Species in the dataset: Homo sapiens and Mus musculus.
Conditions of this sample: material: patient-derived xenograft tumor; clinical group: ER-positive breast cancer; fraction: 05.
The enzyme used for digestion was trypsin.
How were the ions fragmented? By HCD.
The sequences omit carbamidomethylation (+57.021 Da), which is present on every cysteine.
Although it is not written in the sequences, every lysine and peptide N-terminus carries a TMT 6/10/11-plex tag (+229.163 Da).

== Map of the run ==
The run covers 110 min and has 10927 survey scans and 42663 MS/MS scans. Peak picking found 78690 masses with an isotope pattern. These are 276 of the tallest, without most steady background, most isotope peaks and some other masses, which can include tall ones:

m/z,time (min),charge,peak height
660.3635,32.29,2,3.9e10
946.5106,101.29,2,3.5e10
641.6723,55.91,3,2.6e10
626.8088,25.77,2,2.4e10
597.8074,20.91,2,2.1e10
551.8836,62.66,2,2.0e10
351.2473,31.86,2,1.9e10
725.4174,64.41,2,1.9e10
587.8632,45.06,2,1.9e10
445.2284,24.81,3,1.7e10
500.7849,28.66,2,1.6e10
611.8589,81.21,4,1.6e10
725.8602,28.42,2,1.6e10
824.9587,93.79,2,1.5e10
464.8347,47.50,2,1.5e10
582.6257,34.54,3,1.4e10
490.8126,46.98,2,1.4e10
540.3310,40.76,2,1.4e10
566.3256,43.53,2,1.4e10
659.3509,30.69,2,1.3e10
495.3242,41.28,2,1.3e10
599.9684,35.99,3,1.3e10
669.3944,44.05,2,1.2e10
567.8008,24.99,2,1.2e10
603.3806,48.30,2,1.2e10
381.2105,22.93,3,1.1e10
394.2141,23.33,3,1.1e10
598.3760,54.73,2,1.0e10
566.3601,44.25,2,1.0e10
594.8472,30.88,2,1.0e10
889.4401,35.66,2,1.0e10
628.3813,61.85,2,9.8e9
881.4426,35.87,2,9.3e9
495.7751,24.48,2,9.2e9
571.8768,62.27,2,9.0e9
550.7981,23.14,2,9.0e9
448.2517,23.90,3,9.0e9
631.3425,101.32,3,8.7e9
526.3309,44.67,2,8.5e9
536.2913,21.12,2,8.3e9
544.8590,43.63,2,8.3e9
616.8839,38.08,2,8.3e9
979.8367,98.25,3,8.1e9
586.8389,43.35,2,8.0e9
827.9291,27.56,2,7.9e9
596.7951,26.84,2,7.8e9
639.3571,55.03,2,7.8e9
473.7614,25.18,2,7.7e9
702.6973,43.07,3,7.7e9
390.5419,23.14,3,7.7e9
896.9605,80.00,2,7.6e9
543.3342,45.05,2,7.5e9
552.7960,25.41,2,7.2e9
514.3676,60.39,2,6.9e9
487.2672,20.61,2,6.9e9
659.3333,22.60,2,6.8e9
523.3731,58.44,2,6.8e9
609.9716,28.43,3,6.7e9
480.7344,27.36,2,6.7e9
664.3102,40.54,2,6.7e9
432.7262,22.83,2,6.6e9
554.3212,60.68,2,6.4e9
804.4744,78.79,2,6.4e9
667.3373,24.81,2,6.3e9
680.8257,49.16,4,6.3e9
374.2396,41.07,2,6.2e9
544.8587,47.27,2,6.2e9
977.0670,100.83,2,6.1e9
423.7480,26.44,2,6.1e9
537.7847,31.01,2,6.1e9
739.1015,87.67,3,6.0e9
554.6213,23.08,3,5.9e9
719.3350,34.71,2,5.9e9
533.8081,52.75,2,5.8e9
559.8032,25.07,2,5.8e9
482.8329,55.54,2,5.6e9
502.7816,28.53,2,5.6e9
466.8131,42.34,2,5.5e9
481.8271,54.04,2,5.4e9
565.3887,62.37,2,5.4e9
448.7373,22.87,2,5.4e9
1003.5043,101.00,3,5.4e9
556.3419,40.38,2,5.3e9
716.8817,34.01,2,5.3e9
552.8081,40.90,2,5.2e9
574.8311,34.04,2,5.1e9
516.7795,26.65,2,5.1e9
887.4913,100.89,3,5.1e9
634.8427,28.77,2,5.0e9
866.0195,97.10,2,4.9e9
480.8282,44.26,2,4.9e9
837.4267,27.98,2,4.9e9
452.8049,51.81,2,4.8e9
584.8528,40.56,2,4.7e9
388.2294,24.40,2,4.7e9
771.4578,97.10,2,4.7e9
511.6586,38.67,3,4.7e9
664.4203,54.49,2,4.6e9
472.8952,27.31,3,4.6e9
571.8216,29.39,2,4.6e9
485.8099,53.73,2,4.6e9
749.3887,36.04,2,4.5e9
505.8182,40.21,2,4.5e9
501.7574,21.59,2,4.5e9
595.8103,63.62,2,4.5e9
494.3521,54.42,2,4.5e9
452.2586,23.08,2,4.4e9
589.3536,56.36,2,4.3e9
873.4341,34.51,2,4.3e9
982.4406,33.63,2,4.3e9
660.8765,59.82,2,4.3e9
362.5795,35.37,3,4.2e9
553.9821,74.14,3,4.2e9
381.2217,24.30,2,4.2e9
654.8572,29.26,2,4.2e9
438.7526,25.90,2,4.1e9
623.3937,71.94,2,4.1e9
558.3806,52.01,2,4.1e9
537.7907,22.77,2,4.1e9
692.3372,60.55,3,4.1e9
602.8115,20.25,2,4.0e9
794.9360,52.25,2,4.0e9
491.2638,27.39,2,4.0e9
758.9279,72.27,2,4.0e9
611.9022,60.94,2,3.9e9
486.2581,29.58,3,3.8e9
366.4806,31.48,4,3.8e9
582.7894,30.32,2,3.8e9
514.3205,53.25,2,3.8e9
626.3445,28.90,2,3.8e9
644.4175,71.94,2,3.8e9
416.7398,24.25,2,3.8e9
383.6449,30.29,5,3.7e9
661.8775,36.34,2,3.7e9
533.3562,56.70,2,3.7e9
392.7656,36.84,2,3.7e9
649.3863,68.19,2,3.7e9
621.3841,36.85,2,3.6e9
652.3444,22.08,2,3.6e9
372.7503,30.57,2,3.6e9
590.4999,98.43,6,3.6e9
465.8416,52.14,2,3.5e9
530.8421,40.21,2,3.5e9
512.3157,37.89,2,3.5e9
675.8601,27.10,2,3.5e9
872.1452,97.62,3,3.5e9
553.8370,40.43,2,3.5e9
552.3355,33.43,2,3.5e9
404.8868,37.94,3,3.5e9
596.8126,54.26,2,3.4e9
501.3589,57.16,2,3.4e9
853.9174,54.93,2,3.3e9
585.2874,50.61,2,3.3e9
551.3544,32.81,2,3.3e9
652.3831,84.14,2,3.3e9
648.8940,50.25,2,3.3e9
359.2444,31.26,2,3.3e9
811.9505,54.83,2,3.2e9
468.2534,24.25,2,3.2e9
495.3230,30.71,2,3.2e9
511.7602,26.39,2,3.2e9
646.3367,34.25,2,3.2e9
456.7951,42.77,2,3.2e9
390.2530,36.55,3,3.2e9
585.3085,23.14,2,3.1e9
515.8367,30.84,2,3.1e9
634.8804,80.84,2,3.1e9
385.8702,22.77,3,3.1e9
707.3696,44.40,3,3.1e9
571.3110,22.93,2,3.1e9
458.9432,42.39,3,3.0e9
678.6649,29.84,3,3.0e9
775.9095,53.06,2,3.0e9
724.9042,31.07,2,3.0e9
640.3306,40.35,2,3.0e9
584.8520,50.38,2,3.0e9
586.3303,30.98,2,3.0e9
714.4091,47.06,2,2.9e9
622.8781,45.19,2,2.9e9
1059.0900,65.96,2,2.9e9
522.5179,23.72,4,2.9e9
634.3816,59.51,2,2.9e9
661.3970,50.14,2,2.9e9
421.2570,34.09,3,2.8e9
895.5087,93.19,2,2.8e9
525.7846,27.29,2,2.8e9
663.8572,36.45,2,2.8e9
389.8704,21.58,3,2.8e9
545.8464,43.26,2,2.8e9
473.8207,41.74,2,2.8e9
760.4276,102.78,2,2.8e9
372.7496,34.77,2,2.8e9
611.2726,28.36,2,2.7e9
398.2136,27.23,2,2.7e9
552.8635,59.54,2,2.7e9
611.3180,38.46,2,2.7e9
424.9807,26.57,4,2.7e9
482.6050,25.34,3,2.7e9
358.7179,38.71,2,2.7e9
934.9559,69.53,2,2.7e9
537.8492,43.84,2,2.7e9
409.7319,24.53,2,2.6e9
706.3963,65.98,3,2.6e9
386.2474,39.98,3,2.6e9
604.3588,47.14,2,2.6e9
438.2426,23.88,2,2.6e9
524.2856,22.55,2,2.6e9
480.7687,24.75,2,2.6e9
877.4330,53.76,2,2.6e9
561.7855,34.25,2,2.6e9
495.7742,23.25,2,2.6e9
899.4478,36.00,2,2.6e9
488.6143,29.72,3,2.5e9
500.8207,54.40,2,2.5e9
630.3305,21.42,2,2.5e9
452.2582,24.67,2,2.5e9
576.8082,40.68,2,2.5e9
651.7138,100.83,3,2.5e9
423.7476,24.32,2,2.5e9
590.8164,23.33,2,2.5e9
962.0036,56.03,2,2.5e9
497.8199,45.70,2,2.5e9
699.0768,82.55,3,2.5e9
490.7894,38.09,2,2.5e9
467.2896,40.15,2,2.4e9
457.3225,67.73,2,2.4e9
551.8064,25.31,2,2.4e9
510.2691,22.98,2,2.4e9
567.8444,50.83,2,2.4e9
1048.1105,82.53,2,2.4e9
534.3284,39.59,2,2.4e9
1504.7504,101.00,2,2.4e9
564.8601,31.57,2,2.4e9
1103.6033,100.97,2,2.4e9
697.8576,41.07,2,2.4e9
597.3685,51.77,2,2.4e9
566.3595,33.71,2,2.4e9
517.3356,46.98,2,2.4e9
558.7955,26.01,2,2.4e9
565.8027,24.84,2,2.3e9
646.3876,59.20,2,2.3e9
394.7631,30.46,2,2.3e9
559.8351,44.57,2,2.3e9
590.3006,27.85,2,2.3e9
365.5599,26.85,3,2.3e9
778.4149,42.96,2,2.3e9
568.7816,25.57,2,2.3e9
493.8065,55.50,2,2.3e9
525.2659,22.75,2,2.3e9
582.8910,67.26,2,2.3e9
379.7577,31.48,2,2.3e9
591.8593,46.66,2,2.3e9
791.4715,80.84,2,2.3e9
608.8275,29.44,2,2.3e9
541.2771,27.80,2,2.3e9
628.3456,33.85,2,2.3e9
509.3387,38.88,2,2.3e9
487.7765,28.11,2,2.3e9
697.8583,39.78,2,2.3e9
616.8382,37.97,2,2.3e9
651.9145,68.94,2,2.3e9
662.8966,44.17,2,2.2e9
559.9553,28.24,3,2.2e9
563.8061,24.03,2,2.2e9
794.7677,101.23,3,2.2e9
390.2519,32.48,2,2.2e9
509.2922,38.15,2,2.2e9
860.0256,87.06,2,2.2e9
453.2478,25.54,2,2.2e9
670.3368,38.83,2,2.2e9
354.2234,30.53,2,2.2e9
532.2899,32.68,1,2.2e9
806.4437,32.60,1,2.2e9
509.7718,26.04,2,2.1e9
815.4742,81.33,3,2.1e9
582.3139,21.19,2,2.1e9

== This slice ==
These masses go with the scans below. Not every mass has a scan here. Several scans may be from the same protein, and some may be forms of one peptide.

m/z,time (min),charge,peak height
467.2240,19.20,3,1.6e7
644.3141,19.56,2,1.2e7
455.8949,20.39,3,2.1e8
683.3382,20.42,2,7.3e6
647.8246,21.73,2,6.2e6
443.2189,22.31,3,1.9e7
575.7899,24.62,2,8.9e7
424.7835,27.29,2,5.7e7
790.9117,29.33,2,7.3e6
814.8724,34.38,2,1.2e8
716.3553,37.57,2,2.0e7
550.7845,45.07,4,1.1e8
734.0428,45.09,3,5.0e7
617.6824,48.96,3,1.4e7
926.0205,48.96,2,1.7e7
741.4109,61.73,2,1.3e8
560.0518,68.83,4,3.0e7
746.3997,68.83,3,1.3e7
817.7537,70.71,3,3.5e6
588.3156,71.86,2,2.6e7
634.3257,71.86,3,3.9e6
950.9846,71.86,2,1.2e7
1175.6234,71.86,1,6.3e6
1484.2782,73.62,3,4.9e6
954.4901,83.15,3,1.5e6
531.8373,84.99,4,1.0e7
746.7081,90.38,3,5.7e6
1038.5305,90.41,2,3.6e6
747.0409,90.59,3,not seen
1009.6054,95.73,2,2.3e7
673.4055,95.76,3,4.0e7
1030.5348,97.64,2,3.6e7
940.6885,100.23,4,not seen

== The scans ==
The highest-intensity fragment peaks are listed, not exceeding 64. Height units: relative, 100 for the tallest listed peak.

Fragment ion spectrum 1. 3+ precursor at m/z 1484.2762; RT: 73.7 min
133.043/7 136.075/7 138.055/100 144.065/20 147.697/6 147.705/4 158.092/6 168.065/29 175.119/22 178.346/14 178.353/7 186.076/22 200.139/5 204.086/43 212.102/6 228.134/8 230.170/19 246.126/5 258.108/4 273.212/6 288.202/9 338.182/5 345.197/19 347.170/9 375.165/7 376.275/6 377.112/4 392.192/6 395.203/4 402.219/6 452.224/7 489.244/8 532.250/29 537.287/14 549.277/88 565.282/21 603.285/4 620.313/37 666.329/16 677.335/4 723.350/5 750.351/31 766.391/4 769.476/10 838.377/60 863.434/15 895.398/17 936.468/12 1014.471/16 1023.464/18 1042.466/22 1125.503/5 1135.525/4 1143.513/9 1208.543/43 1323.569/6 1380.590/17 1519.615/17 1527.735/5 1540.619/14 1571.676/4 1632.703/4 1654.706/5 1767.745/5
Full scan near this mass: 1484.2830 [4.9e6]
Annotated peaks: none made
Matches: none found

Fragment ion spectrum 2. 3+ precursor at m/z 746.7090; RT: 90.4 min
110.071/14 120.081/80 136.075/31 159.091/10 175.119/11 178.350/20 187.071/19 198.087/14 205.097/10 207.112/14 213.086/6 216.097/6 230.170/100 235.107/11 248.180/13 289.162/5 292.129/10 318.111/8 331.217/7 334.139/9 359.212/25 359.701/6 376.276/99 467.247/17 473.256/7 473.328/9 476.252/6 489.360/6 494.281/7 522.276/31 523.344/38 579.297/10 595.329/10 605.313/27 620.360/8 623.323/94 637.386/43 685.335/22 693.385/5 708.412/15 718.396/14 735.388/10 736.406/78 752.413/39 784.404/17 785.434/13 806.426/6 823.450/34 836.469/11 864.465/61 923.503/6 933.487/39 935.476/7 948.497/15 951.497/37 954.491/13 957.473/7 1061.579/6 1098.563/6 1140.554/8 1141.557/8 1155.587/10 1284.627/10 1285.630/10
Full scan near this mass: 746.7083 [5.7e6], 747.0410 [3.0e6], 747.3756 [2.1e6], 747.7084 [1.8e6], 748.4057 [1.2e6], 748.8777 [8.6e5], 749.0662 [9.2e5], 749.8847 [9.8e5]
Annotated peaks: 376.276 -> y1, 523.344 -> y2, 637.386 -> y3, 752.413 -> y4, 823.450 -> y5, 954.491 -> y6, 1140.554 -> y8, 359.212 -> b1, 522.276 -> b2, 623.323 -> b3, 736.406 -> b4, 864.465 -> b5, 951.497 -> b6, 1098.563 -> b7, 1155.587 -> b8, 1284.627 -> b9, 620.360 -> y3-NH3, 735.388 -> y4-NH3, 806.426 -> y5-NH3, 605.313 -> b3-H2O, 718.396 -> b4-H2O, 933.487 -> b6-H2O, 331.217 -> a1, 494.281 -> a2, 595.329 -> a3, 708.412 -> a4, 836.469 -> a5, 923.503 -> a6, 187.071 -> internal GE, 198.087 -> internal QS-H2O, 205.097 -> internal FG, 207.112 -> internal SF-CO, 216.097 -> internal QS, 235.107 -> internal SF, 292.129 -> internal SFG, 318.111 -> internal GEM, 334.139 -> internal FGE, 476.252 -> internal LQSF, 120.081 -> immonium F, 136.075 -> immonium Y, 230.170 -> whole tag, 1141.557 -> y8 isotope, 1285.630 -> b9 isotope
Matches:
- EYTLQSFGEMADNFK	99%
Source protein: Lysine-specific demethylase 5A (KDM5A, P29375)

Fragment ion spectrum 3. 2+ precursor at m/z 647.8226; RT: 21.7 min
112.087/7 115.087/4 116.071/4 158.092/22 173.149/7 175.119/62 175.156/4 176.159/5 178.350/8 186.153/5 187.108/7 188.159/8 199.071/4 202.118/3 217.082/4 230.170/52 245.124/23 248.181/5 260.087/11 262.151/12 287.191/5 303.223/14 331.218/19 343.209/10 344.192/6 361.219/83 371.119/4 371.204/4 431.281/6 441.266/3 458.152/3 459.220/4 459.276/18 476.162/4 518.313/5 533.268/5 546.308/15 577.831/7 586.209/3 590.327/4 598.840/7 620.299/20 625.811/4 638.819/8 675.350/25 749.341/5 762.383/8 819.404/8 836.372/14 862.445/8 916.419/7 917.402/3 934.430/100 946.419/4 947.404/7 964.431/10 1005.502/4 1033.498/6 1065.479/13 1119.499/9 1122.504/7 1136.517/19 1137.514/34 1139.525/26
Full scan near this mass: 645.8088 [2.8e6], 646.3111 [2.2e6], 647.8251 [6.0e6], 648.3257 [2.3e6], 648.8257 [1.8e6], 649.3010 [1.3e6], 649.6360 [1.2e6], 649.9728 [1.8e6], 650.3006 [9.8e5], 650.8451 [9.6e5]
Annotated peaks: 175.119 -> y1, 262.151 -> y2, 361.219 -> y3, 533.268 -> y5, 620.299 -> y6, 749.341 -> y7, 836.372 -> y8, 964.431 -> y9, 331.218 -> b1, 459.276 -> b2, 546.308 -> b3, 675.350 -> b4, 762.383 -> b5, 819.404 -> b6, 934.430 -> b7, 1033.498 -> b8, 158.092 -> y1-NH3, 245.124 -> y2-NH3, 343.209 -> y3-H2O, 344.192 -> y3-NH3, 459.220 -> y4-NH3, 946.419 -> y9-H2O, 947.404 -> y9-NH3, 441.266 -> b2-H2O, 916.419 -> b7-H2O, 917.402 -> b7-NH3, 303.223 -> a1, 431.281 -> a2, 518.313 -> a3, 1005.502 -> a8, 638.819 -> prec-H2O++, 187.108 -> internal VS, 199.071 -> internal SE-H2O, 217.082 -> internal SE, 260.087 -> internal SGD, 112.087 -> immonium R-NH3, 230.170 -> whole tag
Matches:
- TQSESGDVSR	99%
Source protein: Lysine-specific demethylase 5A (KDM5A, P29375)

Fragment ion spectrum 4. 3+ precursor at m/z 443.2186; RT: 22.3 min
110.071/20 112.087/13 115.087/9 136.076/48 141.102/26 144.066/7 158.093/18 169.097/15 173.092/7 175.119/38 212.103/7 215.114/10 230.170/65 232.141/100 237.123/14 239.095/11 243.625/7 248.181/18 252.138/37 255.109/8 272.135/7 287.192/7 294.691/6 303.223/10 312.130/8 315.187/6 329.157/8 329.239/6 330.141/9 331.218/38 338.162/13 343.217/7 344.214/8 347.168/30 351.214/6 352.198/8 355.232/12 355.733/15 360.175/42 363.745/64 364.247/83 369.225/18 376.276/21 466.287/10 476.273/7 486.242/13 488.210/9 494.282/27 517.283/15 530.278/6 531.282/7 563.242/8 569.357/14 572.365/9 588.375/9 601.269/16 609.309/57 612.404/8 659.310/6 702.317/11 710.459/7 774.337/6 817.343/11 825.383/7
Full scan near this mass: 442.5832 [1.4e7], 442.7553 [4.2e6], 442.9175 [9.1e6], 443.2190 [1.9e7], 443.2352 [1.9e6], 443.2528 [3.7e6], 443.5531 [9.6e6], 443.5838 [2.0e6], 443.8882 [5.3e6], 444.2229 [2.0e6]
Annotated peaks: 175.119 -> y1, 232.141 -> y2, 347.168 -> y3, 252.138 -> y4++, 360.175 -> y6++, 331.218 -> b1, 494.282 -> b2, 609.309 -> b3, 825.383 -> b5, 158.093 -> y1-NH3, 215.114 -> y2-NH3, 329.157 -> y3-H2O, 330.141 -> y3-NH3, 486.242 -> y4-NH3, 243.625 -> y4-NH3++, 601.269 -> y5-NH3, 702.317 -> y6-NH3, 817.343 -> y7-NH3, 476.273 -> b2-H2O, 303.223 -> a1, 466.287 -> a2, 272.135 -> internal DR, 488.210 -> internal DTDR, 112.087 -> immonium R-NH3, 136.076 -> immonium Y, 230.170 -> whole tag
Matches:
- TYDTDRDGR	99%
Source protein: Reticulocalbin-3 (Rcn3, Q8BH97, Mus musculus)

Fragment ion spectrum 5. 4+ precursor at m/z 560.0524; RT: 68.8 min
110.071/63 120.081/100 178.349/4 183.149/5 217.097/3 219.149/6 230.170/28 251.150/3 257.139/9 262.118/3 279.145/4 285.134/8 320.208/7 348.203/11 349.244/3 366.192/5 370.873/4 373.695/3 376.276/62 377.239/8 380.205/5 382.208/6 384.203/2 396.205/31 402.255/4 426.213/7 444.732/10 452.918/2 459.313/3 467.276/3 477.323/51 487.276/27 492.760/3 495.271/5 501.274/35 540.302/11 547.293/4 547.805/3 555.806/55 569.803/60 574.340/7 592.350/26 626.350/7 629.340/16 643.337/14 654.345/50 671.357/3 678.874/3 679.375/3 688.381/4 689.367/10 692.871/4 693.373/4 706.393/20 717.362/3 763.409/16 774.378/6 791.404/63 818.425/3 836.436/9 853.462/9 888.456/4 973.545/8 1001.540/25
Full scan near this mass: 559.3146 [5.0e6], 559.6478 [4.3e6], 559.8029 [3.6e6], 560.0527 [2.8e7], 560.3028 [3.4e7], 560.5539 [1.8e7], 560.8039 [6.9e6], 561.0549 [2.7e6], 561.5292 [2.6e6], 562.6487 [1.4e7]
Annotated peaks: 376.276 -> y1, 477.323 -> y2, 592.350 -> y3, 706.393 -> y4, 853.462 -> y5, 377.239 -> b1, 540.302 -> b2, 654.345 -> b3, 791.404 -> b4, 396.205 -> b4++, 888.456 -> b5, 444.732 -> b5++, 1001.540 -> b6, 501.274 -> b6++, 569.803 -> b7++, 380.205 -> b7+++, 643.337 -> b8++, 692.871 -> b9++, 459.313 -> y2-H2O, 574.340 -> y3-H2O, 688.381 -> y4-H2O, 689.367 -> y4-NH3, 836.436 -> y5-NH3, 774.378 -> b4-NH3, 492.760 -> b6-NH3++, 349.244 -> a1, 626.350 -> a3, 763.409 -> a4, 973.545 -> a6, 251.150 -> internal LH, 257.139 -> internal HF-CO, 262.118 -> internal FN, 285.134 -> internal HF, 348.203 -> internal HPL, 384.203 -> internal HFV, 495.271 -> internal PLHF, 110.071 -> immonium H, 120.081 -> immonium F, 230.170 -> whole tag, 693.373 -> b9++ isotope
Matches:
- FYNHPLHFVFNDTK	99%
Source protein: Metal transporter CNNM3 (CNNM3, Q8NE01) (or a close relative)

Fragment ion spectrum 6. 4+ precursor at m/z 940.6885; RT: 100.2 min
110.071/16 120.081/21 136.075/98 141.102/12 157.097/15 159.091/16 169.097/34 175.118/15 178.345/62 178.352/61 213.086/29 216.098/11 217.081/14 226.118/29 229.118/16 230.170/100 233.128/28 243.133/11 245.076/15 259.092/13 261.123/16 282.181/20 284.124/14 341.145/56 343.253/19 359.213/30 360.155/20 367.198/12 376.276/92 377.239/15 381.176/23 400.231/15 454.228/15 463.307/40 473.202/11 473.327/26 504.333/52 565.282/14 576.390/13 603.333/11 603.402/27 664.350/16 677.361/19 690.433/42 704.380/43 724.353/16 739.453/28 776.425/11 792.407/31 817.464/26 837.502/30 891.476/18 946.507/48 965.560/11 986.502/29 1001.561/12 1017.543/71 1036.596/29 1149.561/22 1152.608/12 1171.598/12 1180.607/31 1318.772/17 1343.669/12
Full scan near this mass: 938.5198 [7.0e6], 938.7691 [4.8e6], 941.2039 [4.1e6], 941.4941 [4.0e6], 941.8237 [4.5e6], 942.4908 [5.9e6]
Annotated peaks: 175.118 -> y1, 986.502 -> y8, 565.282 -> b3, 664.350 -> b4, 792.407 -> b5, 891.476 -> b6, 1149.561 -> b8, 136.075 -> immonium Y, 159.091 -> immonium W, 230.170 -> whole tag
Matches:
- DGYVQVEEYIADLYSEEPGEEEPAWVQTER	60%
- something unlisted	40%
Source protein: Reticulocalbin-3 (Rcn3, Q8BH97, Mus musculus), if the peptide is right

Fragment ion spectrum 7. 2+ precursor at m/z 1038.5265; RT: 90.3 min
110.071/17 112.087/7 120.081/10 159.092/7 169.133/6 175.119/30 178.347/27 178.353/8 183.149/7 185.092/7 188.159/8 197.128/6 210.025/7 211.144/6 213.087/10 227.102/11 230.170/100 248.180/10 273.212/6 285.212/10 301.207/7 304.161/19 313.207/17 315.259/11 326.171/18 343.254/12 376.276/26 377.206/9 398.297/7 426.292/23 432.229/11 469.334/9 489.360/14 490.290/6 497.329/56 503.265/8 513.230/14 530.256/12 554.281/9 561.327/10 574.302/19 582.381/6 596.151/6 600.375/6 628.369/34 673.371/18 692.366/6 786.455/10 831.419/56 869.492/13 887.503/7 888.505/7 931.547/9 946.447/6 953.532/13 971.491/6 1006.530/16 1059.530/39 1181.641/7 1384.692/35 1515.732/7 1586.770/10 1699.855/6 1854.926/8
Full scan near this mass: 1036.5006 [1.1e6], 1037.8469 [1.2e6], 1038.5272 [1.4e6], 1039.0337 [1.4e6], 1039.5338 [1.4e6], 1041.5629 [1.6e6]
Annotated peaks: 175.119 -> y1, 304.161 -> y2, 530.256 -> y4, 831.419 -> y7, 946.447 -> y8, 1059.530 -> y9, 1384.692 -> y12, 1515.732 -> y13, 1586.770 -> y14, 1699.855 -> y15, 377.206 -> b1, 490.290 -> b2, 561.327 -> b3, 692.366 -> b4, 513.230 -> y4-NH3, 426.292 -> b2-CH4SO, 497.329 -> b3-CH4SO, 628.369 -> b4-CH4SO, 953.532 -> b7-CH4SO, 1181.641 -> b9-CH4SO, 1006.530 -> prec-CH4SO++, 326.171 -> internal PID, 554.281 -> internal PIDLD, 112.087 -> immonium R-NH3, 230.170 -> whole tag
Matches:
- M[Oxidation]LAMPIDLDTLSPEER	99%
Source protein: Large ribosomal subunit protein mL55 (MRPL55, Q7Z7F7)

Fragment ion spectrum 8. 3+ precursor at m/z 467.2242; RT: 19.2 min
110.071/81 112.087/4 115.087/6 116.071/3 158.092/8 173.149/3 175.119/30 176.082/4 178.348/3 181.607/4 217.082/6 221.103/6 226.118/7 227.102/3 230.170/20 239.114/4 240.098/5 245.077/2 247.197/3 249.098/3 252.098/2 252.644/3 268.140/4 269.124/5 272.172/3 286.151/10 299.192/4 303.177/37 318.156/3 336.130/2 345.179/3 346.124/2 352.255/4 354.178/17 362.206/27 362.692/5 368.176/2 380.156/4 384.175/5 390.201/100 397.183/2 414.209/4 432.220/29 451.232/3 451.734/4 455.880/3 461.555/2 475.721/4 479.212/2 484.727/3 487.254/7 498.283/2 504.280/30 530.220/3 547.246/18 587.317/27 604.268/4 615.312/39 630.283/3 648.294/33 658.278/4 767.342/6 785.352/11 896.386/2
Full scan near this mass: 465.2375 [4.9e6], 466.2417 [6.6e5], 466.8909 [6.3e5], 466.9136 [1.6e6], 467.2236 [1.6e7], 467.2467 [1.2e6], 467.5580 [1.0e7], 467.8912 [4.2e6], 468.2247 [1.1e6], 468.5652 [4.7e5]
Annotated peaks: 175.119 -> y1, 303.177 -> y2, 432.220 -> y3, 547.246 -> y4, 648.294 -> y5, 785.352 -> y6, 390.201 -> b1, 487.254 -> b2, 615.312 -> b3, 484.727 -> b6++, 158.092 -> y1-NH3, 286.151 -> y2-NH3, 414.209 -> y3-H2O, 530.220 -> y4-NH3, 630.283 -> y5-H2O, 767.342 -> y6-H2O, 384.175 -> y6-H2O++, 896.386 -> y7-NH3, 368.176 -> b4-NH3++, 475.721 -> b6-H2O++, 604.268 -> b8-H2O++, 362.206 -> a1, 587.317 -> a3, 217.082 -> internal TD, 221.103 -> internal HT-H2O, 226.118 -> internal PQ, 239.114 -> internal HT, 245.077 -> internal DE, 346.124 -> internal TDE, 110.071 -> immonium H, 112.087 -> immonium R-NH3, 230.170 -> whole tag
Matches:
- CPQHTDEQR	99%
Source protein: Ataxin-7-like protein 3 (ATXN7L3, Q14CW9)

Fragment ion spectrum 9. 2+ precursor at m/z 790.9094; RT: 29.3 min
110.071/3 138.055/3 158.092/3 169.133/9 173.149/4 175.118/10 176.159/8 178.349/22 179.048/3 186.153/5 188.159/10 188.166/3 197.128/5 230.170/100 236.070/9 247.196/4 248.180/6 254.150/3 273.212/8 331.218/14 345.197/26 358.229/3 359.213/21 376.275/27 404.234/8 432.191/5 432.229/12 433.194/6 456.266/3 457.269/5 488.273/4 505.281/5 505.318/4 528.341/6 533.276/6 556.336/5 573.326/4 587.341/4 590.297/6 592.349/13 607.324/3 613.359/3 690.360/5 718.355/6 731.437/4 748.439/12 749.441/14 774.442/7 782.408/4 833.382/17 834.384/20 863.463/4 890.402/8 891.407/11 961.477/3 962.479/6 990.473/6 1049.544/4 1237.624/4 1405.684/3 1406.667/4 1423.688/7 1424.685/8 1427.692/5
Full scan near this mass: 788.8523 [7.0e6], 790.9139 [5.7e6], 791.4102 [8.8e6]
Annotated peaks: 376.275 -> y1, 505.318 -> y2, 592.349 -> y3, 748.439 -> y5, 863.463 -> y6, 345.197 -> b1, 432.229 -> b2, 533.276 -> b3, 590.297 -> b4, 718.355 -> b5, 833.382 -> b6, 890.402 -> b7, 404.234 -> a2, 505.281 -> a3, 690.360 -> a5, 230.170 -> whole tag
Matches:
- DSTGQDGVSEK	99%
Source protein: N-chimaerin (CHN1, P15882)

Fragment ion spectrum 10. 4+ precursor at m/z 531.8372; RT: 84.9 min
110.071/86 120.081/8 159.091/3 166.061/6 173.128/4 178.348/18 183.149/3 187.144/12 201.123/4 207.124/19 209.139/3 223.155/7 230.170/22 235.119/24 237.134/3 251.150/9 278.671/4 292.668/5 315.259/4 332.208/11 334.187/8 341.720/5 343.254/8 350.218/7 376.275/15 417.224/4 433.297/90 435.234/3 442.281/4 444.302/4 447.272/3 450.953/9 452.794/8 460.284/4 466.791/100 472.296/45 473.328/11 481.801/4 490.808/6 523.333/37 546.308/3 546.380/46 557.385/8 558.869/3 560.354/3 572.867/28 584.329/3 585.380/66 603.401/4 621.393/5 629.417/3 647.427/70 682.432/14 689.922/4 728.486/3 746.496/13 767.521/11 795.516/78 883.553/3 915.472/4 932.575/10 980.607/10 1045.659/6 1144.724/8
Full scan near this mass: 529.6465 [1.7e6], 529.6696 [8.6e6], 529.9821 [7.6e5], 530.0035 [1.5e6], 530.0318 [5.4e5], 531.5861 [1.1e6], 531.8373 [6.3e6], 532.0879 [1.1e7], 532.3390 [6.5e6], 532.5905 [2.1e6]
Annotated peaks: 376.275 -> y1, 433.297 -> y2, 546.380 -> y3, 647.427 -> y4, 746.496 -> y5, 883.553 -> y6, 442.281 -> y6++, 980.607 -> y7, 490.808 -> y7++, 343.254 -> b1, 472.296 -> b2, 585.380 -> b3, 682.432 -> b4, 795.516 -> b5, 932.575 -> b6, 466.791 -> b6++, 1045.659 -> b7, 523.333 -> b7++, 1144.724 -> b8, 572.867 -> b8++, 621.393 -> b9++, 689.922 -> b10++, 460.284 -> b10+++, 629.417 -> y4-H2O, 728.486 -> y5-H2O, 481.801 -> y7-H2O++, 315.259 -> a1, 444.302 -> a2, 557.385 -> a3, 767.521 -> a5, 173.128 -> internal VT-CO, 201.123 -> internal VT, 207.124 -> internal PH-CO, 209.139 -> internal HV-CO, 223.155 -> internal IH-CO, 235.119 -> internal PH, 237.134 -> internal HV, 251.150 -> internal IH, 334.187 -> internal VPH, 350.218 -> internal HIV, 435.234 -> internal PHVT, 447.272 -> internal HIVP, 560.354 -> internal PIHIV, 110.071 -> immonium H, 230.170 -> whole tag
Matches:
- IEIPIHIVPHVTIGK	99%
Source protein: Lys-63-specific deubiquitinase BRCC36 (BRCC3, P46736)

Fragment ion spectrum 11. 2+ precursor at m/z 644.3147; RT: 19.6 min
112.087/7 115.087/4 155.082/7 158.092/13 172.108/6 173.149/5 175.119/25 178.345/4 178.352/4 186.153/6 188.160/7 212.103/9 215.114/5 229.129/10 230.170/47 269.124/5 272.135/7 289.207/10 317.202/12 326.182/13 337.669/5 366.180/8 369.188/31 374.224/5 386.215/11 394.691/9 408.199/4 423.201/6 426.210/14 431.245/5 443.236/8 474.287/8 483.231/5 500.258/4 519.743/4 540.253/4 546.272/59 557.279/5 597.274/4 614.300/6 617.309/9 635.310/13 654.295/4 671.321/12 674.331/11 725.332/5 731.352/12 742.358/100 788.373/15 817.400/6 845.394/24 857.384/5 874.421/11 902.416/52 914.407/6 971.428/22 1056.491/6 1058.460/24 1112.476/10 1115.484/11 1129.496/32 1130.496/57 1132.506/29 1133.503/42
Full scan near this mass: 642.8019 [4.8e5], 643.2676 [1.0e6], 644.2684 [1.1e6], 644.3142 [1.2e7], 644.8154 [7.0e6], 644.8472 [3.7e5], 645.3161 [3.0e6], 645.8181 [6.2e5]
Annotated peaks: 175.119 -> y1, 386.215 -> y4, 443.236 -> y5, 500.258 -> y6, 557.279 -> y7, 614.300 -> y8, 671.321 -> y9, 742.358 -> y10, 857.384 -> y11, 914.407 -> y12, 971.428 -> y13, 317.202 -> b1, 374.224 -> b2, 431.245 -> b3, 546.272 -> b4, 617.309 -> b5, 674.331 -> b6, 731.352 -> b7, 788.373 -> b8, 845.394 -> b9, 902.416 -> b10, 1056.491 -> b12, 158.092 -> y1-NH3, 215.114 -> y2-NH3, 272.135 -> y3-NH3, 369.188 -> y4-NH3, 426.210 -> y5-NH3, 483.231 -> y6-NH3, 540.253 -> y7-NH3, 597.274 -> y8-NH3, 654.295 -> y9-NH3, 725.332 -> y10-NH3, 289.207 -> a1, 817.400 -> a9, 874.421 -> a10, 635.310 -> prec-H2O++, 155.082 -> internal GP, 212.103 -> internal GGP, 269.124 -> internal GGGP, 112.087 -> immonium R-NH3, 230.170 -> whole tag
Matches:
- SGGDAGGGGGPGGR	99%
Source protein: Isoform 2 of NEDD8-conjugating enzyme Ubc12 (UBE2M, P61081-2)

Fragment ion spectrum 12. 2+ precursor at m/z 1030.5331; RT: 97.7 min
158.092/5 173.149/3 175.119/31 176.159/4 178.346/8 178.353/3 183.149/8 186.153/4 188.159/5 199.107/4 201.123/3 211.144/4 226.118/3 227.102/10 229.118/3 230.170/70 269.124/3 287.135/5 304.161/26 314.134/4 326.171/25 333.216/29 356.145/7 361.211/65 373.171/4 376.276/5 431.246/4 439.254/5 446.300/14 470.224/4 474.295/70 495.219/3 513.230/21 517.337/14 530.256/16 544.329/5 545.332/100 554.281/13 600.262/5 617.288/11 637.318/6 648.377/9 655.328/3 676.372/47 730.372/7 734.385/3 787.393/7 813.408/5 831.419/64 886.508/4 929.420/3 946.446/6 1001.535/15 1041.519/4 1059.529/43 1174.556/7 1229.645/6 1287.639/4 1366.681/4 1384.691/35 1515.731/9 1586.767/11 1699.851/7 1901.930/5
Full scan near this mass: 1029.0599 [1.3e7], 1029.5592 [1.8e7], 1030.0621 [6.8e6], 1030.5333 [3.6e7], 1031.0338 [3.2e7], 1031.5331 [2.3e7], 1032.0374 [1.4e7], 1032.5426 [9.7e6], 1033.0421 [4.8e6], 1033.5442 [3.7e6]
Compared with scan 7, the neutral mass is about 15.99 Da lighter. The peaks in common include scan 7's y4, y7, y8, y9, y12, y13, y14 and y15. Shifted by that mass: that scan's b1 to 361.211, b2 to 474.295, b3 to 545.332, b4 to 676.372.
Annotated peaks: 175.119 -> y1, 304.161 -> y2, 530.256 -> y4, 617.288 -> y5, 730.372 -> y6, 831.419 -> y7, 946.446 -> y8, 1059.529 -> y9, 1174.556 -> y10, 1287.639 -> y11, 1384.691 -> y12, 1515.731 -> y13, 1586.767 -> y14, 1699.851 -> y15, 361.211 -> b1, 474.295 -> b2, 545.332 -> b3, 676.372 -> b4, 886.508 -> b6, 1001.535 -> b7, 1229.645 -> b9, 158.092 -> y1-NH3, 287.135 -> y2-NH3, 513.230 -> y4-NH3, 600.262 -> y5-NH3, 813.408 -> y7-H2O, 929.420 -> y8-NH3, 1041.519 -> y9-H2O, 1366.681 -> y12-H2O, 333.216 -> a1, 446.300 -> a2, 517.337 -> a3, 648.377 -> a4, 183.149 -> internal PI-CO, 199.107 -> internal PE-CO, 201.123 -> internal LS, 211.144 -> internal PI, 227.102 -> internal PE, 229.118 -> internal ID, 314.134 -> internal SPE, 326.171 -> internal PID, 356.145 -> internal PEE, 439.254 -> internal PIDL, 554.281 -> internal PIDLD, 655.328 -> internal PIDLDT, 230.170 -> whole tag
Matches:
- MLAMPIDLDTLSPEER	99%
Source protein: Large ribosomal subunit protein mL55 (MRPL55, Q7Z7F7)

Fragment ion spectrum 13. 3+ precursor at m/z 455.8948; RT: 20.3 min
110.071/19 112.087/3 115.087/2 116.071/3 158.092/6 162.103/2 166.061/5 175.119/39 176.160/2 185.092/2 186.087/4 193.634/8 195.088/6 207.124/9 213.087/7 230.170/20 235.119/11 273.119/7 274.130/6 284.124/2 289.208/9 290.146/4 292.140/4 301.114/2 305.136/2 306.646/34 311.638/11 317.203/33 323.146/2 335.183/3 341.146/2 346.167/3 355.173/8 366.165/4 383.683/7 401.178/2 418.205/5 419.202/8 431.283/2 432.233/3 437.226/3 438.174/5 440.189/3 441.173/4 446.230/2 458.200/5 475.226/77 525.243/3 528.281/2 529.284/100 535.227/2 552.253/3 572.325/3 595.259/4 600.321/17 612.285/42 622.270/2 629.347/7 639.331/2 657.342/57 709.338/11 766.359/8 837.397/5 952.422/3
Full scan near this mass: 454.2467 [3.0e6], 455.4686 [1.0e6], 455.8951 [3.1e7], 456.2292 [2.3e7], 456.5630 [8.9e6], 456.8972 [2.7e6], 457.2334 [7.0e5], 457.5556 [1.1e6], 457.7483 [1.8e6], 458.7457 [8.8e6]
Annotated peaks: 175.119 -> y1, 290.146 -> y2, 418.205 -> y3, 475.226 -> y4, 612.285 -> y5, 306.646 -> y5++, 709.338 -> y6, 355.173 -> y6++, 766.359 -> y7, 383.683 -> y7++, 837.397 -> y8, 419.202 -> y8++, 952.422 -> y9, 525.243 -> y10++, 317.203 -> b1, 529.284 -> b3, 600.321 -> b4, 657.342 -> b5, 446.230 -> b7++, 158.092 -> y1-NH3, 273.119 -> y2-NH3, 401.178 -> y3-NH3, 458.200 -> y4-NH3, 595.259 -> y5-NH3, 346.167 -> y6-H2O++, 639.331 -> b5-H2O, 437.226 -> b7-H2O++, 289.208 -> a1, 572.325 -> a4, 629.347 -> a5, 185.092 -> internal PD-CO, 186.087 -> internal GQ, 195.088 -> internal HG, 207.124 -> internal PH-CO, 213.087 -> internal PD, 235.119 -> internal PH, 284.124 -> internal PDA, 292.140 -> internal GPH, 301.114 -> internal GQD, 323.146 -> internal HGQ, 341.146 -> internal PDAG, 438.174 -> internal HGQD, 535.227 -> internal PHGQD, 110.071 -> immonium H, 112.087 -> immonium R-NH3, 230.170 -> whole tag
Matches:
- SPDAGPHGQDR	99%
Source protein: Reticulocalbin-3 (Rcn3, Q8BH97, Mus musculus)

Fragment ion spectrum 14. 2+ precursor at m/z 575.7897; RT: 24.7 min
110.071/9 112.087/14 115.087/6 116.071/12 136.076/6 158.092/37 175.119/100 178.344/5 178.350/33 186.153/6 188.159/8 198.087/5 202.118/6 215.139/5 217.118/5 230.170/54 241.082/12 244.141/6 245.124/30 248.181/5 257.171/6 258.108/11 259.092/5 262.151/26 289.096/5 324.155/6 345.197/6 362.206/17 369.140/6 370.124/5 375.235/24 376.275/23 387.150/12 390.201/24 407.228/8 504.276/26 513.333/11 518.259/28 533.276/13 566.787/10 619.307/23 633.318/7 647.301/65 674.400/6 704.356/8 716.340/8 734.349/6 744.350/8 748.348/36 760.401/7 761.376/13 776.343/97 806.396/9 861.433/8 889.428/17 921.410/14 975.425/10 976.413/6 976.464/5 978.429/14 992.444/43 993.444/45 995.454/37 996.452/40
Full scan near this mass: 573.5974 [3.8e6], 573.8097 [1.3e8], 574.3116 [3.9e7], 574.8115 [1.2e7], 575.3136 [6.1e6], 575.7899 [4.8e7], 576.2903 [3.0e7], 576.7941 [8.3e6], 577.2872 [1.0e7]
Annotated peaks: 175.119 -> y1, 262.151 -> y2, 375.235 -> y3, 504.276 -> y4, 633.318 -> y5, 761.376 -> y6, 390.201 -> b1, 518.259 -> b2, 647.301 -> b3, 776.343 -> b4, 889.428 -> b5, 976.464 -> b6, 158.092 -> y1-NH3, 244.141 -> y2-H2O, 245.124 -> y2-NH3, 744.350 -> y6-NH3, 362.206 -> a1, 619.307 -> a3, 748.348 -> a4, 861.433 -> a5, 566.787 -> prec-H2O++, 241.082 -> internal EE-H2O, 258.108 -> internal QE, 259.092 -> internal EE, 369.140 -> internal QEE-H2O, 387.150 -> internal QEE, 112.087 -> immonium R-NH3, 230.170 -> whole tag
Matches:
- CQEEISR	99%
Source protein: tRNA-dihydrouridine(16/17) synthase [NAD(P)(+)]-like (DUS1L, Q6P1R4)

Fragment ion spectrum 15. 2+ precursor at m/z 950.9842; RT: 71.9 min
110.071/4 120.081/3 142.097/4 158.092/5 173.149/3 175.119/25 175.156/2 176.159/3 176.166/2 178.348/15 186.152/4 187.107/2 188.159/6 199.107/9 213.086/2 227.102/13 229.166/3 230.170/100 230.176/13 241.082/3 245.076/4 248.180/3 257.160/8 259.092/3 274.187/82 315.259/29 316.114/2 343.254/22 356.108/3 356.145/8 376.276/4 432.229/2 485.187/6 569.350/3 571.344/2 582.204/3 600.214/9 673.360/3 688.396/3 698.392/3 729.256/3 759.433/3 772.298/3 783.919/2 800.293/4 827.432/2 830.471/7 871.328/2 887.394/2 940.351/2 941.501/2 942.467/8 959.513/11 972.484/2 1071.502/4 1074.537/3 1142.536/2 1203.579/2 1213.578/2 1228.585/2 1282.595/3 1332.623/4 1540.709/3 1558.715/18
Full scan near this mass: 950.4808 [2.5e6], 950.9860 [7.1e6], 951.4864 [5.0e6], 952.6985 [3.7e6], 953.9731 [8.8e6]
Annotated peaks: 175.119 -> y1, 274.187 -> y2, 688.396 -> y6, 759.433 -> y7, 830.471 -> y8, 959.513 -> y9, 1074.537 -> y10, 1203.579 -> y11, 1332.623 -> y12, 1558.715 -> y14, 343.254 -> b1, 569.350 -> b3, 698.392 -> b4, 827.432 -> b5, 942.467 -> b6, 1071.502 -> b7, 1142.536 -> b8, 1213.578 -> b9, 158.092 -> y1-NH3, 257.160 -> y2-NH3, 941.501 -> y9-H2O, 1540.709 -> y14-H2O, 1282.595 -> b10-H2O, 315.259 -> a1, 187.107 -> internal SV, 199.107 -> internal PE-CO, 227.102 -> internal PE, 241.082 -> internal EE-H2O, 245.076 -> internal ED, 259.092 -> internal EE, 316.114 -> internal DEA, 356.145 -> internal PEE, 485.187 -> internal PEEE, 600.214 -> internal PEEED, 729.256 -> internal PEEEDE, 230.170 -> whole tag
Matches:
- IPEEEDEAASVLDVR	99%
Source protein: REST corepressor 1 (Rcor1, Q8CFE3, Mus musculus)

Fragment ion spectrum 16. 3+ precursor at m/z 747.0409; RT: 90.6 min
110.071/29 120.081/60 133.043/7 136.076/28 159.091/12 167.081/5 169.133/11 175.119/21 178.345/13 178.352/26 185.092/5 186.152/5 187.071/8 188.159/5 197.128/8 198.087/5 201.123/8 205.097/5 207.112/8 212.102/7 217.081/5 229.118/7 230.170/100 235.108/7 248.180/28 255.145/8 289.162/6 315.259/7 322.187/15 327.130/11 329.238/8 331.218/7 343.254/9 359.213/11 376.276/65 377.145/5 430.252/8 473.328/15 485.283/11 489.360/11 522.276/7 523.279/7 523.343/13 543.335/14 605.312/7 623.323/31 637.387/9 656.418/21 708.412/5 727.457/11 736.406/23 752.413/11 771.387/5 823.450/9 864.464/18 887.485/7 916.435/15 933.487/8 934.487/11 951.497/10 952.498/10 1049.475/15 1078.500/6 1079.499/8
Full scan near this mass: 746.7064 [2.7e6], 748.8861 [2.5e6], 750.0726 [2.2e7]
Annotated peaks: 376.276 -> y1, 523.343 -> y2, 637.387 -> y3, 752.413 -> y4, 823.450 -> y5, 359.213 -> b1, 522.276 -> b2, 623.323 -> b3, 736.406 -> b4, 864.464 -> b5, 951.497 -> b6, 605.312 -> b3-H2O, 933.487 -> b6-H2O, 331.218 -> a1, 708.412 -> a4, 377.145 -> internal DNF, 120.081 -> immonium F, 136.076 -> immonium Y, 230.170 -> whole tag, 523.279 -> b2 isotope, 934.487 -> b6-H2O isotope, 952.498 -> b6 isotope
Matches:
- EYTLQSFGEMADNFK with an M+1 precursor	99%
Source protein: Lysine-specific demethylase 5A (KDM5A, P29375)

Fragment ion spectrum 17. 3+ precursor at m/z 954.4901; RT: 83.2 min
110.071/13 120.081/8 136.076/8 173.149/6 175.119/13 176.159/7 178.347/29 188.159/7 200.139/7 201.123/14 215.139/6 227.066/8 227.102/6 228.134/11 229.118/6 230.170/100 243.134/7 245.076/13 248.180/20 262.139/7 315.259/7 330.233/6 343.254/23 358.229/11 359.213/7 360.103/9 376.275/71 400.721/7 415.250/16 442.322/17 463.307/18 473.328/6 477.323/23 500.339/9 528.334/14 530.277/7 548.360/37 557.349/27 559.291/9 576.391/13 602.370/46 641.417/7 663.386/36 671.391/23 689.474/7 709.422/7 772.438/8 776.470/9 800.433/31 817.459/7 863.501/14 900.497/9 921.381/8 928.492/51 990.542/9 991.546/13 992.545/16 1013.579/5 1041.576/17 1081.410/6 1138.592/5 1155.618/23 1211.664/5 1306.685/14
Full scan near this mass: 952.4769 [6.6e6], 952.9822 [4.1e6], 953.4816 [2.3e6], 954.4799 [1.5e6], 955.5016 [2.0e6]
Annotated peaks: 376.275 -> y1, 477.323 -> y2, 548.360 -> y3, 663.386 -> y4, 776.470 -> y5, 863.501 -> y6, 992.545 -> y7, 343.254 -> b1, 442.322 -> b2, 557.349 -> b3, 671.391 -> b4, 800.433 -> b5, 928.492 -> b6, 1041.576 -> b7, 1155.618 -> b8, 1138.592 -> b8-NH3, 315.259 -> a1, 772.438 -> a5, 900.497 -> a6, 1013.579 -> a7, 200.139 -> internal LN-CO, 201.123 -> internal SI, 215.139 -> internal LE-CO, 227.066 -> internal ED-H2O, 228.134 -> internal LN, 229.118 -> internal DI, 243.134 -> internal LE, 245.076 -> internal ED, 360.103 -> internal DED, 230.170 -> whole tag
Matches:
- LVDNEQLNLEDEDIESIDATK	99%
Source protein: Endoplasmic reticulum resident protein 27 (ERP27, Q96DN0)
Another precursor seems to contribute: QGILSFDLSDPEK (2+), giving 415.250 -> b2, 528.334 -> b3, 602.370 -> y3, 641.417 -> b4, 990.542 -> b7

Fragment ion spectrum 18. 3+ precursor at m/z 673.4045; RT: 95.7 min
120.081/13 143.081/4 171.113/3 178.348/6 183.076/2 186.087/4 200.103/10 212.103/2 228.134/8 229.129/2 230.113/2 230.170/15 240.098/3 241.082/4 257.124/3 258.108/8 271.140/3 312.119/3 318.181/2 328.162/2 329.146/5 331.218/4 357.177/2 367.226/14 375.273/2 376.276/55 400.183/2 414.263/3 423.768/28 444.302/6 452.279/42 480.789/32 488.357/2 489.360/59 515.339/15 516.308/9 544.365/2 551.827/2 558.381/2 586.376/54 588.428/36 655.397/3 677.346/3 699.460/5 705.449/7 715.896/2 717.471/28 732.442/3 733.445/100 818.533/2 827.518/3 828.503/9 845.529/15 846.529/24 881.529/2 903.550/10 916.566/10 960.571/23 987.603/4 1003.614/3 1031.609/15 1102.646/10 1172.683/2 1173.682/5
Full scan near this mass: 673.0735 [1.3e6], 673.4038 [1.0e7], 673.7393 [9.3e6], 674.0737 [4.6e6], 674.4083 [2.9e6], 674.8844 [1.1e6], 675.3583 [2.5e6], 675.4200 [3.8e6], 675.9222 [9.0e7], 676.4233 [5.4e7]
Annotated peaks: 376.276 -> y1, 489.360 -> y2, 588.428 -> y3, 717.471 -> y4, 845.529 -> y5, 916.566 -> y6, 987.603 -> y7, 1172.683 -> y10, 331.218 -> b1, 444.302 -> b2, 515.339 -> b3, 586.376 -> b4, 733.445 -> b5, 846.529 -> b6, 903.550 -> b7, 960.571 -> b8, 1031.609 -> b9, 1102.646 -> b10, 1173.682 -> b11, 699.460 -> y4-H2O, 827.518 -> y5-H2O, 414.263 -> y5-H2O++, 558.381 -> a4, 705.449 -> a5, 818.533 -> a6, 1003.614 -> a9, 143.081 -> internal AA, 171.113 -> internal LG, 186.087 -> internal GGA, 200.103 -> internal AQ, 228.134 -> internal LGG, 230.113 -> internal QE-CO, 240.098 -> internal QE-H2O, 257.124 -> internal GGAA, 258.108 -> internal QE, 271.140 -> internal AAQ, 318.181 -> internal FLG, 329.146 -> internal AQE, 357.177 -> internal QEV, 400.183 -> internal AAQE, 120.081 -> immonium F, 230.170 -> whole tag
Matches:
- TIAAFLGGAAAQEVIK	99%
Source protein: NEDD8-activating enzyme E1 regulatory subunit (NAE1, Q13564)

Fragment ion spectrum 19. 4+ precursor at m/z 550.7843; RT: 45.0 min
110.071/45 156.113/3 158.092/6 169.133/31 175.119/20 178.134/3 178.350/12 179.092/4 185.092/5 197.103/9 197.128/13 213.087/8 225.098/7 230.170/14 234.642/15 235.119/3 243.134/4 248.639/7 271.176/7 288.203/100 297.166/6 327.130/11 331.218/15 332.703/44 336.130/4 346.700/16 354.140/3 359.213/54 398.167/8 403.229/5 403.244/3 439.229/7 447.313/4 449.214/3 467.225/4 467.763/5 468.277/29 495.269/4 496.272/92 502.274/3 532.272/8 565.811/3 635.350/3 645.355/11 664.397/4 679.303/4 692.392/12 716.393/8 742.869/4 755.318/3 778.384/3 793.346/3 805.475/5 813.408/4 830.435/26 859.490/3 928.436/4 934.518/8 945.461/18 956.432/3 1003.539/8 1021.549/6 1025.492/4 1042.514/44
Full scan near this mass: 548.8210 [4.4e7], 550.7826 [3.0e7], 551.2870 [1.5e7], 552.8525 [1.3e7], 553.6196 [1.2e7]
Annotated peaks: 175.119 -> y1, 288.203 -> y2, 403.229 -> y3, 532.272 -> y4, 645.355 -> y5, 716.393 -> y6, 830.435 -> y7, 945.461 -> y8, 1042.514 -> y9, 359.213 -> b1, 496.272 -> b2, 248.639 -> b2++, 297.166 -> b3++, 692.392 -> b4, 346.700 -> b4++, 805.475 -> b5, 403.244 -> b5++, 934.518 -> b6, 467.763 -> b6++, 1021.549 -> b7, 742.869 -> b11++, 778.384 -> b12++, 158.092 -> y1-NH3, 271.176 -> y2-NH3, 813.408 -> y7-NH3, 928.436 -> y8-NH3, 1025.492 -> y9-NH3, 1003.539 -> b7-H2O, 502.274 -> b7-H2O++, 331.218 -> a1, 468.277 -> a2, 664.397 -> a4, 169.133 -> internal PV-CO, 185.092 -> internal PD-CO, 197.103 -> internal SH-CO, 197.128 -> internal PV, 213.087 -> internal PD, 225.098 -> internal SH, 235.119 -> internal HP, 243.134 -> internal IE, 327.130 -> internal PDN, 336.130 -> internal ESH-H2O, 354.140 -> internal ESH, 398.167 -> internal PDNA, 467.225 -> internal IESH, 110.071 -> immonium H, 230.170 -> whole tag
Matches:
- EHPVIESHPDNALEDLR	99%
Source protein: NEDD8-activating enzyme E1 regulatory subunit (NAE1, Q13564)

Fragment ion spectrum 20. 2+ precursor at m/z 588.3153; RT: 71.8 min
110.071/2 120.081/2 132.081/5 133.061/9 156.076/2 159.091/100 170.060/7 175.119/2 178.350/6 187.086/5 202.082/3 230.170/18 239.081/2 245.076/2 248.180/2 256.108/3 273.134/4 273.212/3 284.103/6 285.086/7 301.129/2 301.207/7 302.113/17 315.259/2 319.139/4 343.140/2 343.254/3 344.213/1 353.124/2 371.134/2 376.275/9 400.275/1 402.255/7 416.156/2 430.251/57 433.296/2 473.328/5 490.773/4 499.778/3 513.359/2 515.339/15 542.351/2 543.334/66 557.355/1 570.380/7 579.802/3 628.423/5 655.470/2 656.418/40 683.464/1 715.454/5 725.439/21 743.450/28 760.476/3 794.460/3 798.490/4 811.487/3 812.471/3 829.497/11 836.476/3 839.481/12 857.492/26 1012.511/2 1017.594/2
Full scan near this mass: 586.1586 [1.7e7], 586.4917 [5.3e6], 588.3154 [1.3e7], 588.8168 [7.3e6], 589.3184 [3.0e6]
Annotated peaks: 133.061 -> y1, 319.139 -> y2, 301.207 -> b1, 430.251 -> b2, 543.334 -> b3, 656.418 -> b4, 743.450 -> b5, 857.492 -> b6, 301.129 -> y2-H2O, 302.113 -> y2-NH3, 416.156 -> y3-NH3, 725.439 -> b5-H2O, 839.481 -> b6-H2O, 273.212 -> a1, 402.255 -> a2, 515.339 -> a3, 628.423 -> a4, 715.454 -> a5, 829.497 -> a6, 579.802 -> prec-NH3++, 202.082 -> internal SN, 159.091 -> immonium W, 230.170 -> whole tag
Matches:
- AEILSNWN	99%
Source protein: Reticulocalbin-3 (Rcn3, Q8BH97, Mus musculus)

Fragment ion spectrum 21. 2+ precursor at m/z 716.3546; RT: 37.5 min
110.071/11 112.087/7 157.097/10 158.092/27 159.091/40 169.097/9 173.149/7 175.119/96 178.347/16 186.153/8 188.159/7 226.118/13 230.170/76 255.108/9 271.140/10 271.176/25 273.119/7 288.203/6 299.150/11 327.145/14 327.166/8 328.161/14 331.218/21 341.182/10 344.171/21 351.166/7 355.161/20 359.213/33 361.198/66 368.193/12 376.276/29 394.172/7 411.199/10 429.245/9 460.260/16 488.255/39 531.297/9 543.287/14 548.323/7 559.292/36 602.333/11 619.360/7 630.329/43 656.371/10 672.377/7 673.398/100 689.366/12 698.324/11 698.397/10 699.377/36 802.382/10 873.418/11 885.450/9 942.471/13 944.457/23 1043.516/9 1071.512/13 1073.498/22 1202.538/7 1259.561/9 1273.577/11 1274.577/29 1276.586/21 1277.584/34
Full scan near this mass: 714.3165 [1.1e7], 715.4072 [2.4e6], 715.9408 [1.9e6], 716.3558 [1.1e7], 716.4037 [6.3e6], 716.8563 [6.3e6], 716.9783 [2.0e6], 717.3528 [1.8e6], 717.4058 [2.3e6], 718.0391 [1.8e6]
Annotated peaks: 175.119 -> y1, 361.198 -> y2, 802.382 -> y7, 873.418 -> y8, 944.457 -> y9, 1073.498 -> y10, 359.213 -> b1, 488.255 -> b2, 559.292 -> b3, 630.329 -> b4, 885.450 -> b7, 942.471 -> b8, 1071.512 -> b9, 158.092 -> y1-NH3, 344.171 -> y2-NH3, 698.324 -> y6-NH3, 331.218 -> a1, 460.260 -> a2, 531.297 -> a3, 602.333 -> a4, 1043.516 -> a9, 169.097 -> internal PA, 226.118 -> internal PAG, 327.166 -> internal AASP, 355.161 -> internal PAGE, 112.087 -> immonium R-NH3, 159.091 -> immonium W, 230.170 -> whole tag
Matches:
- EEAASPAGEWR	99%
Source protein: Metal transporter CNNM3 (CNNM3, Q8NE01)

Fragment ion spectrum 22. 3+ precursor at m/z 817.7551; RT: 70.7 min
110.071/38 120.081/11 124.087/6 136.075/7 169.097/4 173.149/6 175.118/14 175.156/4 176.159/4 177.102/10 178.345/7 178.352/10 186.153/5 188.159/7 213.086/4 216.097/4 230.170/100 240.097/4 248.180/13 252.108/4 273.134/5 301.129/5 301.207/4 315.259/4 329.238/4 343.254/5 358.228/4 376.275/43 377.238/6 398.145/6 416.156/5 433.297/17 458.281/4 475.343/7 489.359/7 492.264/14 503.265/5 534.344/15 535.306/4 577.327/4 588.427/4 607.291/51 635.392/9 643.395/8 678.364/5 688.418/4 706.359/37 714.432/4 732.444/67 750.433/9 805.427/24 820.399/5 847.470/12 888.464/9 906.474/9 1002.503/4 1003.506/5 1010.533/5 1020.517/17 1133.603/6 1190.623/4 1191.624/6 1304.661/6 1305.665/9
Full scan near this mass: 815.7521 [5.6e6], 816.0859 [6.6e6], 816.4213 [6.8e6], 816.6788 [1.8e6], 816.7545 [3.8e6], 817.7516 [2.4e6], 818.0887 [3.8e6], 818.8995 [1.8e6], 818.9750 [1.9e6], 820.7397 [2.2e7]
Annotated peaks: 376.275 -> y1, 433.297 -> y2, 534.344 -> y3, 635.392 -> y4, 732.444 -> y5, 847.470 -> y6, 1010.533 -> y7, 377.238 -> b1, 492.264 -> b2, 607.291 -> b3, 706.359 -> b4, 805.427 -> b5, 906.474 -> b6, 1020.517 -> b7, 1133.603 -> b8, 1190.623 -> b9, 1304.661 -> b10, 714.432 -> y5-H2O, 888.464 -> b6-H2O, 1002.503 -> b7-H2O, 678.364 -> a4, 213.086 -> internal DP, 216.097 -> internal TN, 252.108 -> internal NH, 273.134 -> internal HY-CO, 301.129 -> internal HY, 416.156 -> internal HYD, 110.071 -> immonium H, 120.081 -> immonium F, 136.075 -> immonium Y, 230.170 -> whole tag, 1191.624 -> b9 isotope, 1305.665 -> b10 isotope
Matches:
- FDDVVTNLGNHYDPTTGK	99%
Source protein: Complement C1q-like protein 2 (C1QL2, Q7Z5L3) (or a close relative)

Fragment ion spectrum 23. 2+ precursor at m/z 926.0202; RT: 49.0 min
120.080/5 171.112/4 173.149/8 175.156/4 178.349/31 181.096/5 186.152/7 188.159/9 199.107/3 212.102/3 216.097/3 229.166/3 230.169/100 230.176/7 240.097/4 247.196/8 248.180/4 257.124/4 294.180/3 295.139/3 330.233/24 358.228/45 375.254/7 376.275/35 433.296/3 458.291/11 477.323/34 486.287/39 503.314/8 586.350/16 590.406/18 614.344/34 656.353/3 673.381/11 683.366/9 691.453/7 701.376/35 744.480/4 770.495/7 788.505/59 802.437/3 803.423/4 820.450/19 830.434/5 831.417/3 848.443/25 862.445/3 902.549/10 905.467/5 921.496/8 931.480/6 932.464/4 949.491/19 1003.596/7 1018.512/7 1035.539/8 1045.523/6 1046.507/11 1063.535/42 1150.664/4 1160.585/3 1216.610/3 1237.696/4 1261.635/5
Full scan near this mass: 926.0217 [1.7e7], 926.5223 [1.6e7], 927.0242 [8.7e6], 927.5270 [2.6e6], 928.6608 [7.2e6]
Annotated peaks: 376.275 -> y1, 477.323 -> y2, 590.406 -> y3, 691.453 -> y4, 788.505 -> y5, 902.549 -> y6, 1003.596 -> y7, 1150.664 -> y8, 1237.696 -> y9, 358.228 -> b1, 486.287 -> b2, 614.344 -> b3, 701.376 -> b4, 848.443 -> b5, 949.491 -> b6, 1063.535 -> b7, 1160.585 -> b8, 1261.635 -> b9, 770.495 -> y5-H2O, 683.366 -> b4-H2O, 830.434 -> b5-H2O, 831.417 -> b5-NH3, 931.480 -> b6-H2O, 932.464 -> b6-NH3, 1045.523 -> b7-H2O, 1046.507 -> b7-NH3, 330.233 -> a1, 458.291 -> a2, 586.350 -> a3, 673.381 -> a4, 820.450 -> a5, 921.496 -> a6, 1035.539 -> a7, 171.112 -> internal PT-CO, 181.096 -> internal PT-H2O, 199.107 -> internal PT, 212.102 -> internal NP, 216.097 -> internal QS, 257.124 -> internal QQ, 120.080 -> immonium F, 230.169 -> whole tag
Matches:
- QQQSFTNPTLTK	99%
Source protein: Peroxisomal membrane protein PEX13 (PEX13, Q92968)

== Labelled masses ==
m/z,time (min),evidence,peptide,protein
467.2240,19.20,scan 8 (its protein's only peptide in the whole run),CPQHTDEQR,ATXN7L3 (rests on one peptide)
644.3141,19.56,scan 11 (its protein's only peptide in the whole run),SGGDAGGGGGPGGR,UBE2M (rests on one peptide)
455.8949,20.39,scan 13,SPDAGPHGQDR,Rcn3
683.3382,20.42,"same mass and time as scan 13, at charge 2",SPDAGPHGQDR,Rcn3
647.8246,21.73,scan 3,TQSESGDVSR,KDM5A
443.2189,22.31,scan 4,TYDTDRDGR,Rcn3
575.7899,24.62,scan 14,CQEEISR,DUS1L
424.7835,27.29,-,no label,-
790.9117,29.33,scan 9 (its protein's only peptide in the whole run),DSTGQDGVSEK,CHN1 (rests on one peptide)
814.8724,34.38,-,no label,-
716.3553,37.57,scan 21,EEAASPAGEWR,CNNM3
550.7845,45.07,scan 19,EHPVIESHPDNALEDLR,NAE1
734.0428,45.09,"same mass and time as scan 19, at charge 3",EHPVIESHPDNALEDLR,NAE1
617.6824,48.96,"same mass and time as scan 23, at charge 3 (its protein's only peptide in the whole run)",QQQSFTNPTLTK,PEX13 (rests on one peptide)
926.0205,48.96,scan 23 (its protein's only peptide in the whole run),QQQSFTNPTLTK,PEX13 (rests on one peptide)
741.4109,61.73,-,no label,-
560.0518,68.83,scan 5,FYNHPLHFVFNDTK,CNNM3 (or a close relative)
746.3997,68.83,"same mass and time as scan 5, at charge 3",FYNHPLHFVFNDTK,CNNM3 (or a close relative)
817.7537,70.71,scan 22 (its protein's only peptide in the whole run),FDDVVTNLGNHYDPTTGK,C1QL2 (or a close relative) (rests on one peptide)
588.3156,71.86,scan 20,AEILSNWN,Rcn3
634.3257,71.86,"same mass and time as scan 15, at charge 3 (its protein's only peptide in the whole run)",IPEEEDEAASVLDVR,Rcor1 (rests on one peptide)
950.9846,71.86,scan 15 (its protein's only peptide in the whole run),IPEEEDEAASVLDVR,Rcor1 (rests on one peptide)
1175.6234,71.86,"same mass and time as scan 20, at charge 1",AEILSNWN,Rcn3
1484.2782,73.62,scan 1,no label,-
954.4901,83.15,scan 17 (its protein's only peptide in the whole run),LVDNEQLNLEDEDIESIDATK,ERP27 (rests on one peptide)
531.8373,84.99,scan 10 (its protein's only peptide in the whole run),IEIPIHIVPHVTIGK,BRCC3 (rests on one peptide)
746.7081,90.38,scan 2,EYTLQSFGEMADNFK,KDM5A
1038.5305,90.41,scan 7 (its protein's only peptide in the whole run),M[Oxidation]LAMPIDLDTLSPEER,MRPL55 (rests on one peptide)
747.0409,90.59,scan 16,EYTLQSFGEMADNFK with an M+1 precursor,KDM5A
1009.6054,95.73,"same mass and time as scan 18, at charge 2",TIAAFLGGAAAQEVIK,NAE1
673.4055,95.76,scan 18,TIAAFLGGAAAQEVIK,NAE1
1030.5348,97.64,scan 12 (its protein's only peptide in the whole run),MLAMPIDLDTLSPEER,MRPL55 (rests on one peptide)
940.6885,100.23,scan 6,DGYVQVEEYIADLYSEEPGEEEPAWVQTER (uncertain),"Rcn3, if the peptide is right"

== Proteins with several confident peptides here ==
- Scans 2, 3 and 16: 2 peptides of Lysine-specific demethylase 5A (KDM5A, P29375). These scans cover residues 223-232 and 360-374 of its 1690 residues.
- Scans 4, 13 and 20: 3 peptides of Reticulocalbin-3 (Rcn3, Q8BH97, Mus musculus). These scans cover residues 23-33, 124-132 and 300-307 of its 328 residues. Scan 6 may belong here too.
- Scans 5 and 21: 2 peptides of Metal transporter CNNM3 (CNNM3, Q8NE01). These scans cover residues 88-98 and 385-398 of its 707 residues. 1 of the peptides could also come from a close relative.
- Scans 18 and 19: 2 peptides of NEDD8-activating enzyme E1 regulatory subunit (NAE1, Q13564). These scans cover residues 168-184 and 492-507 of its 534 residues.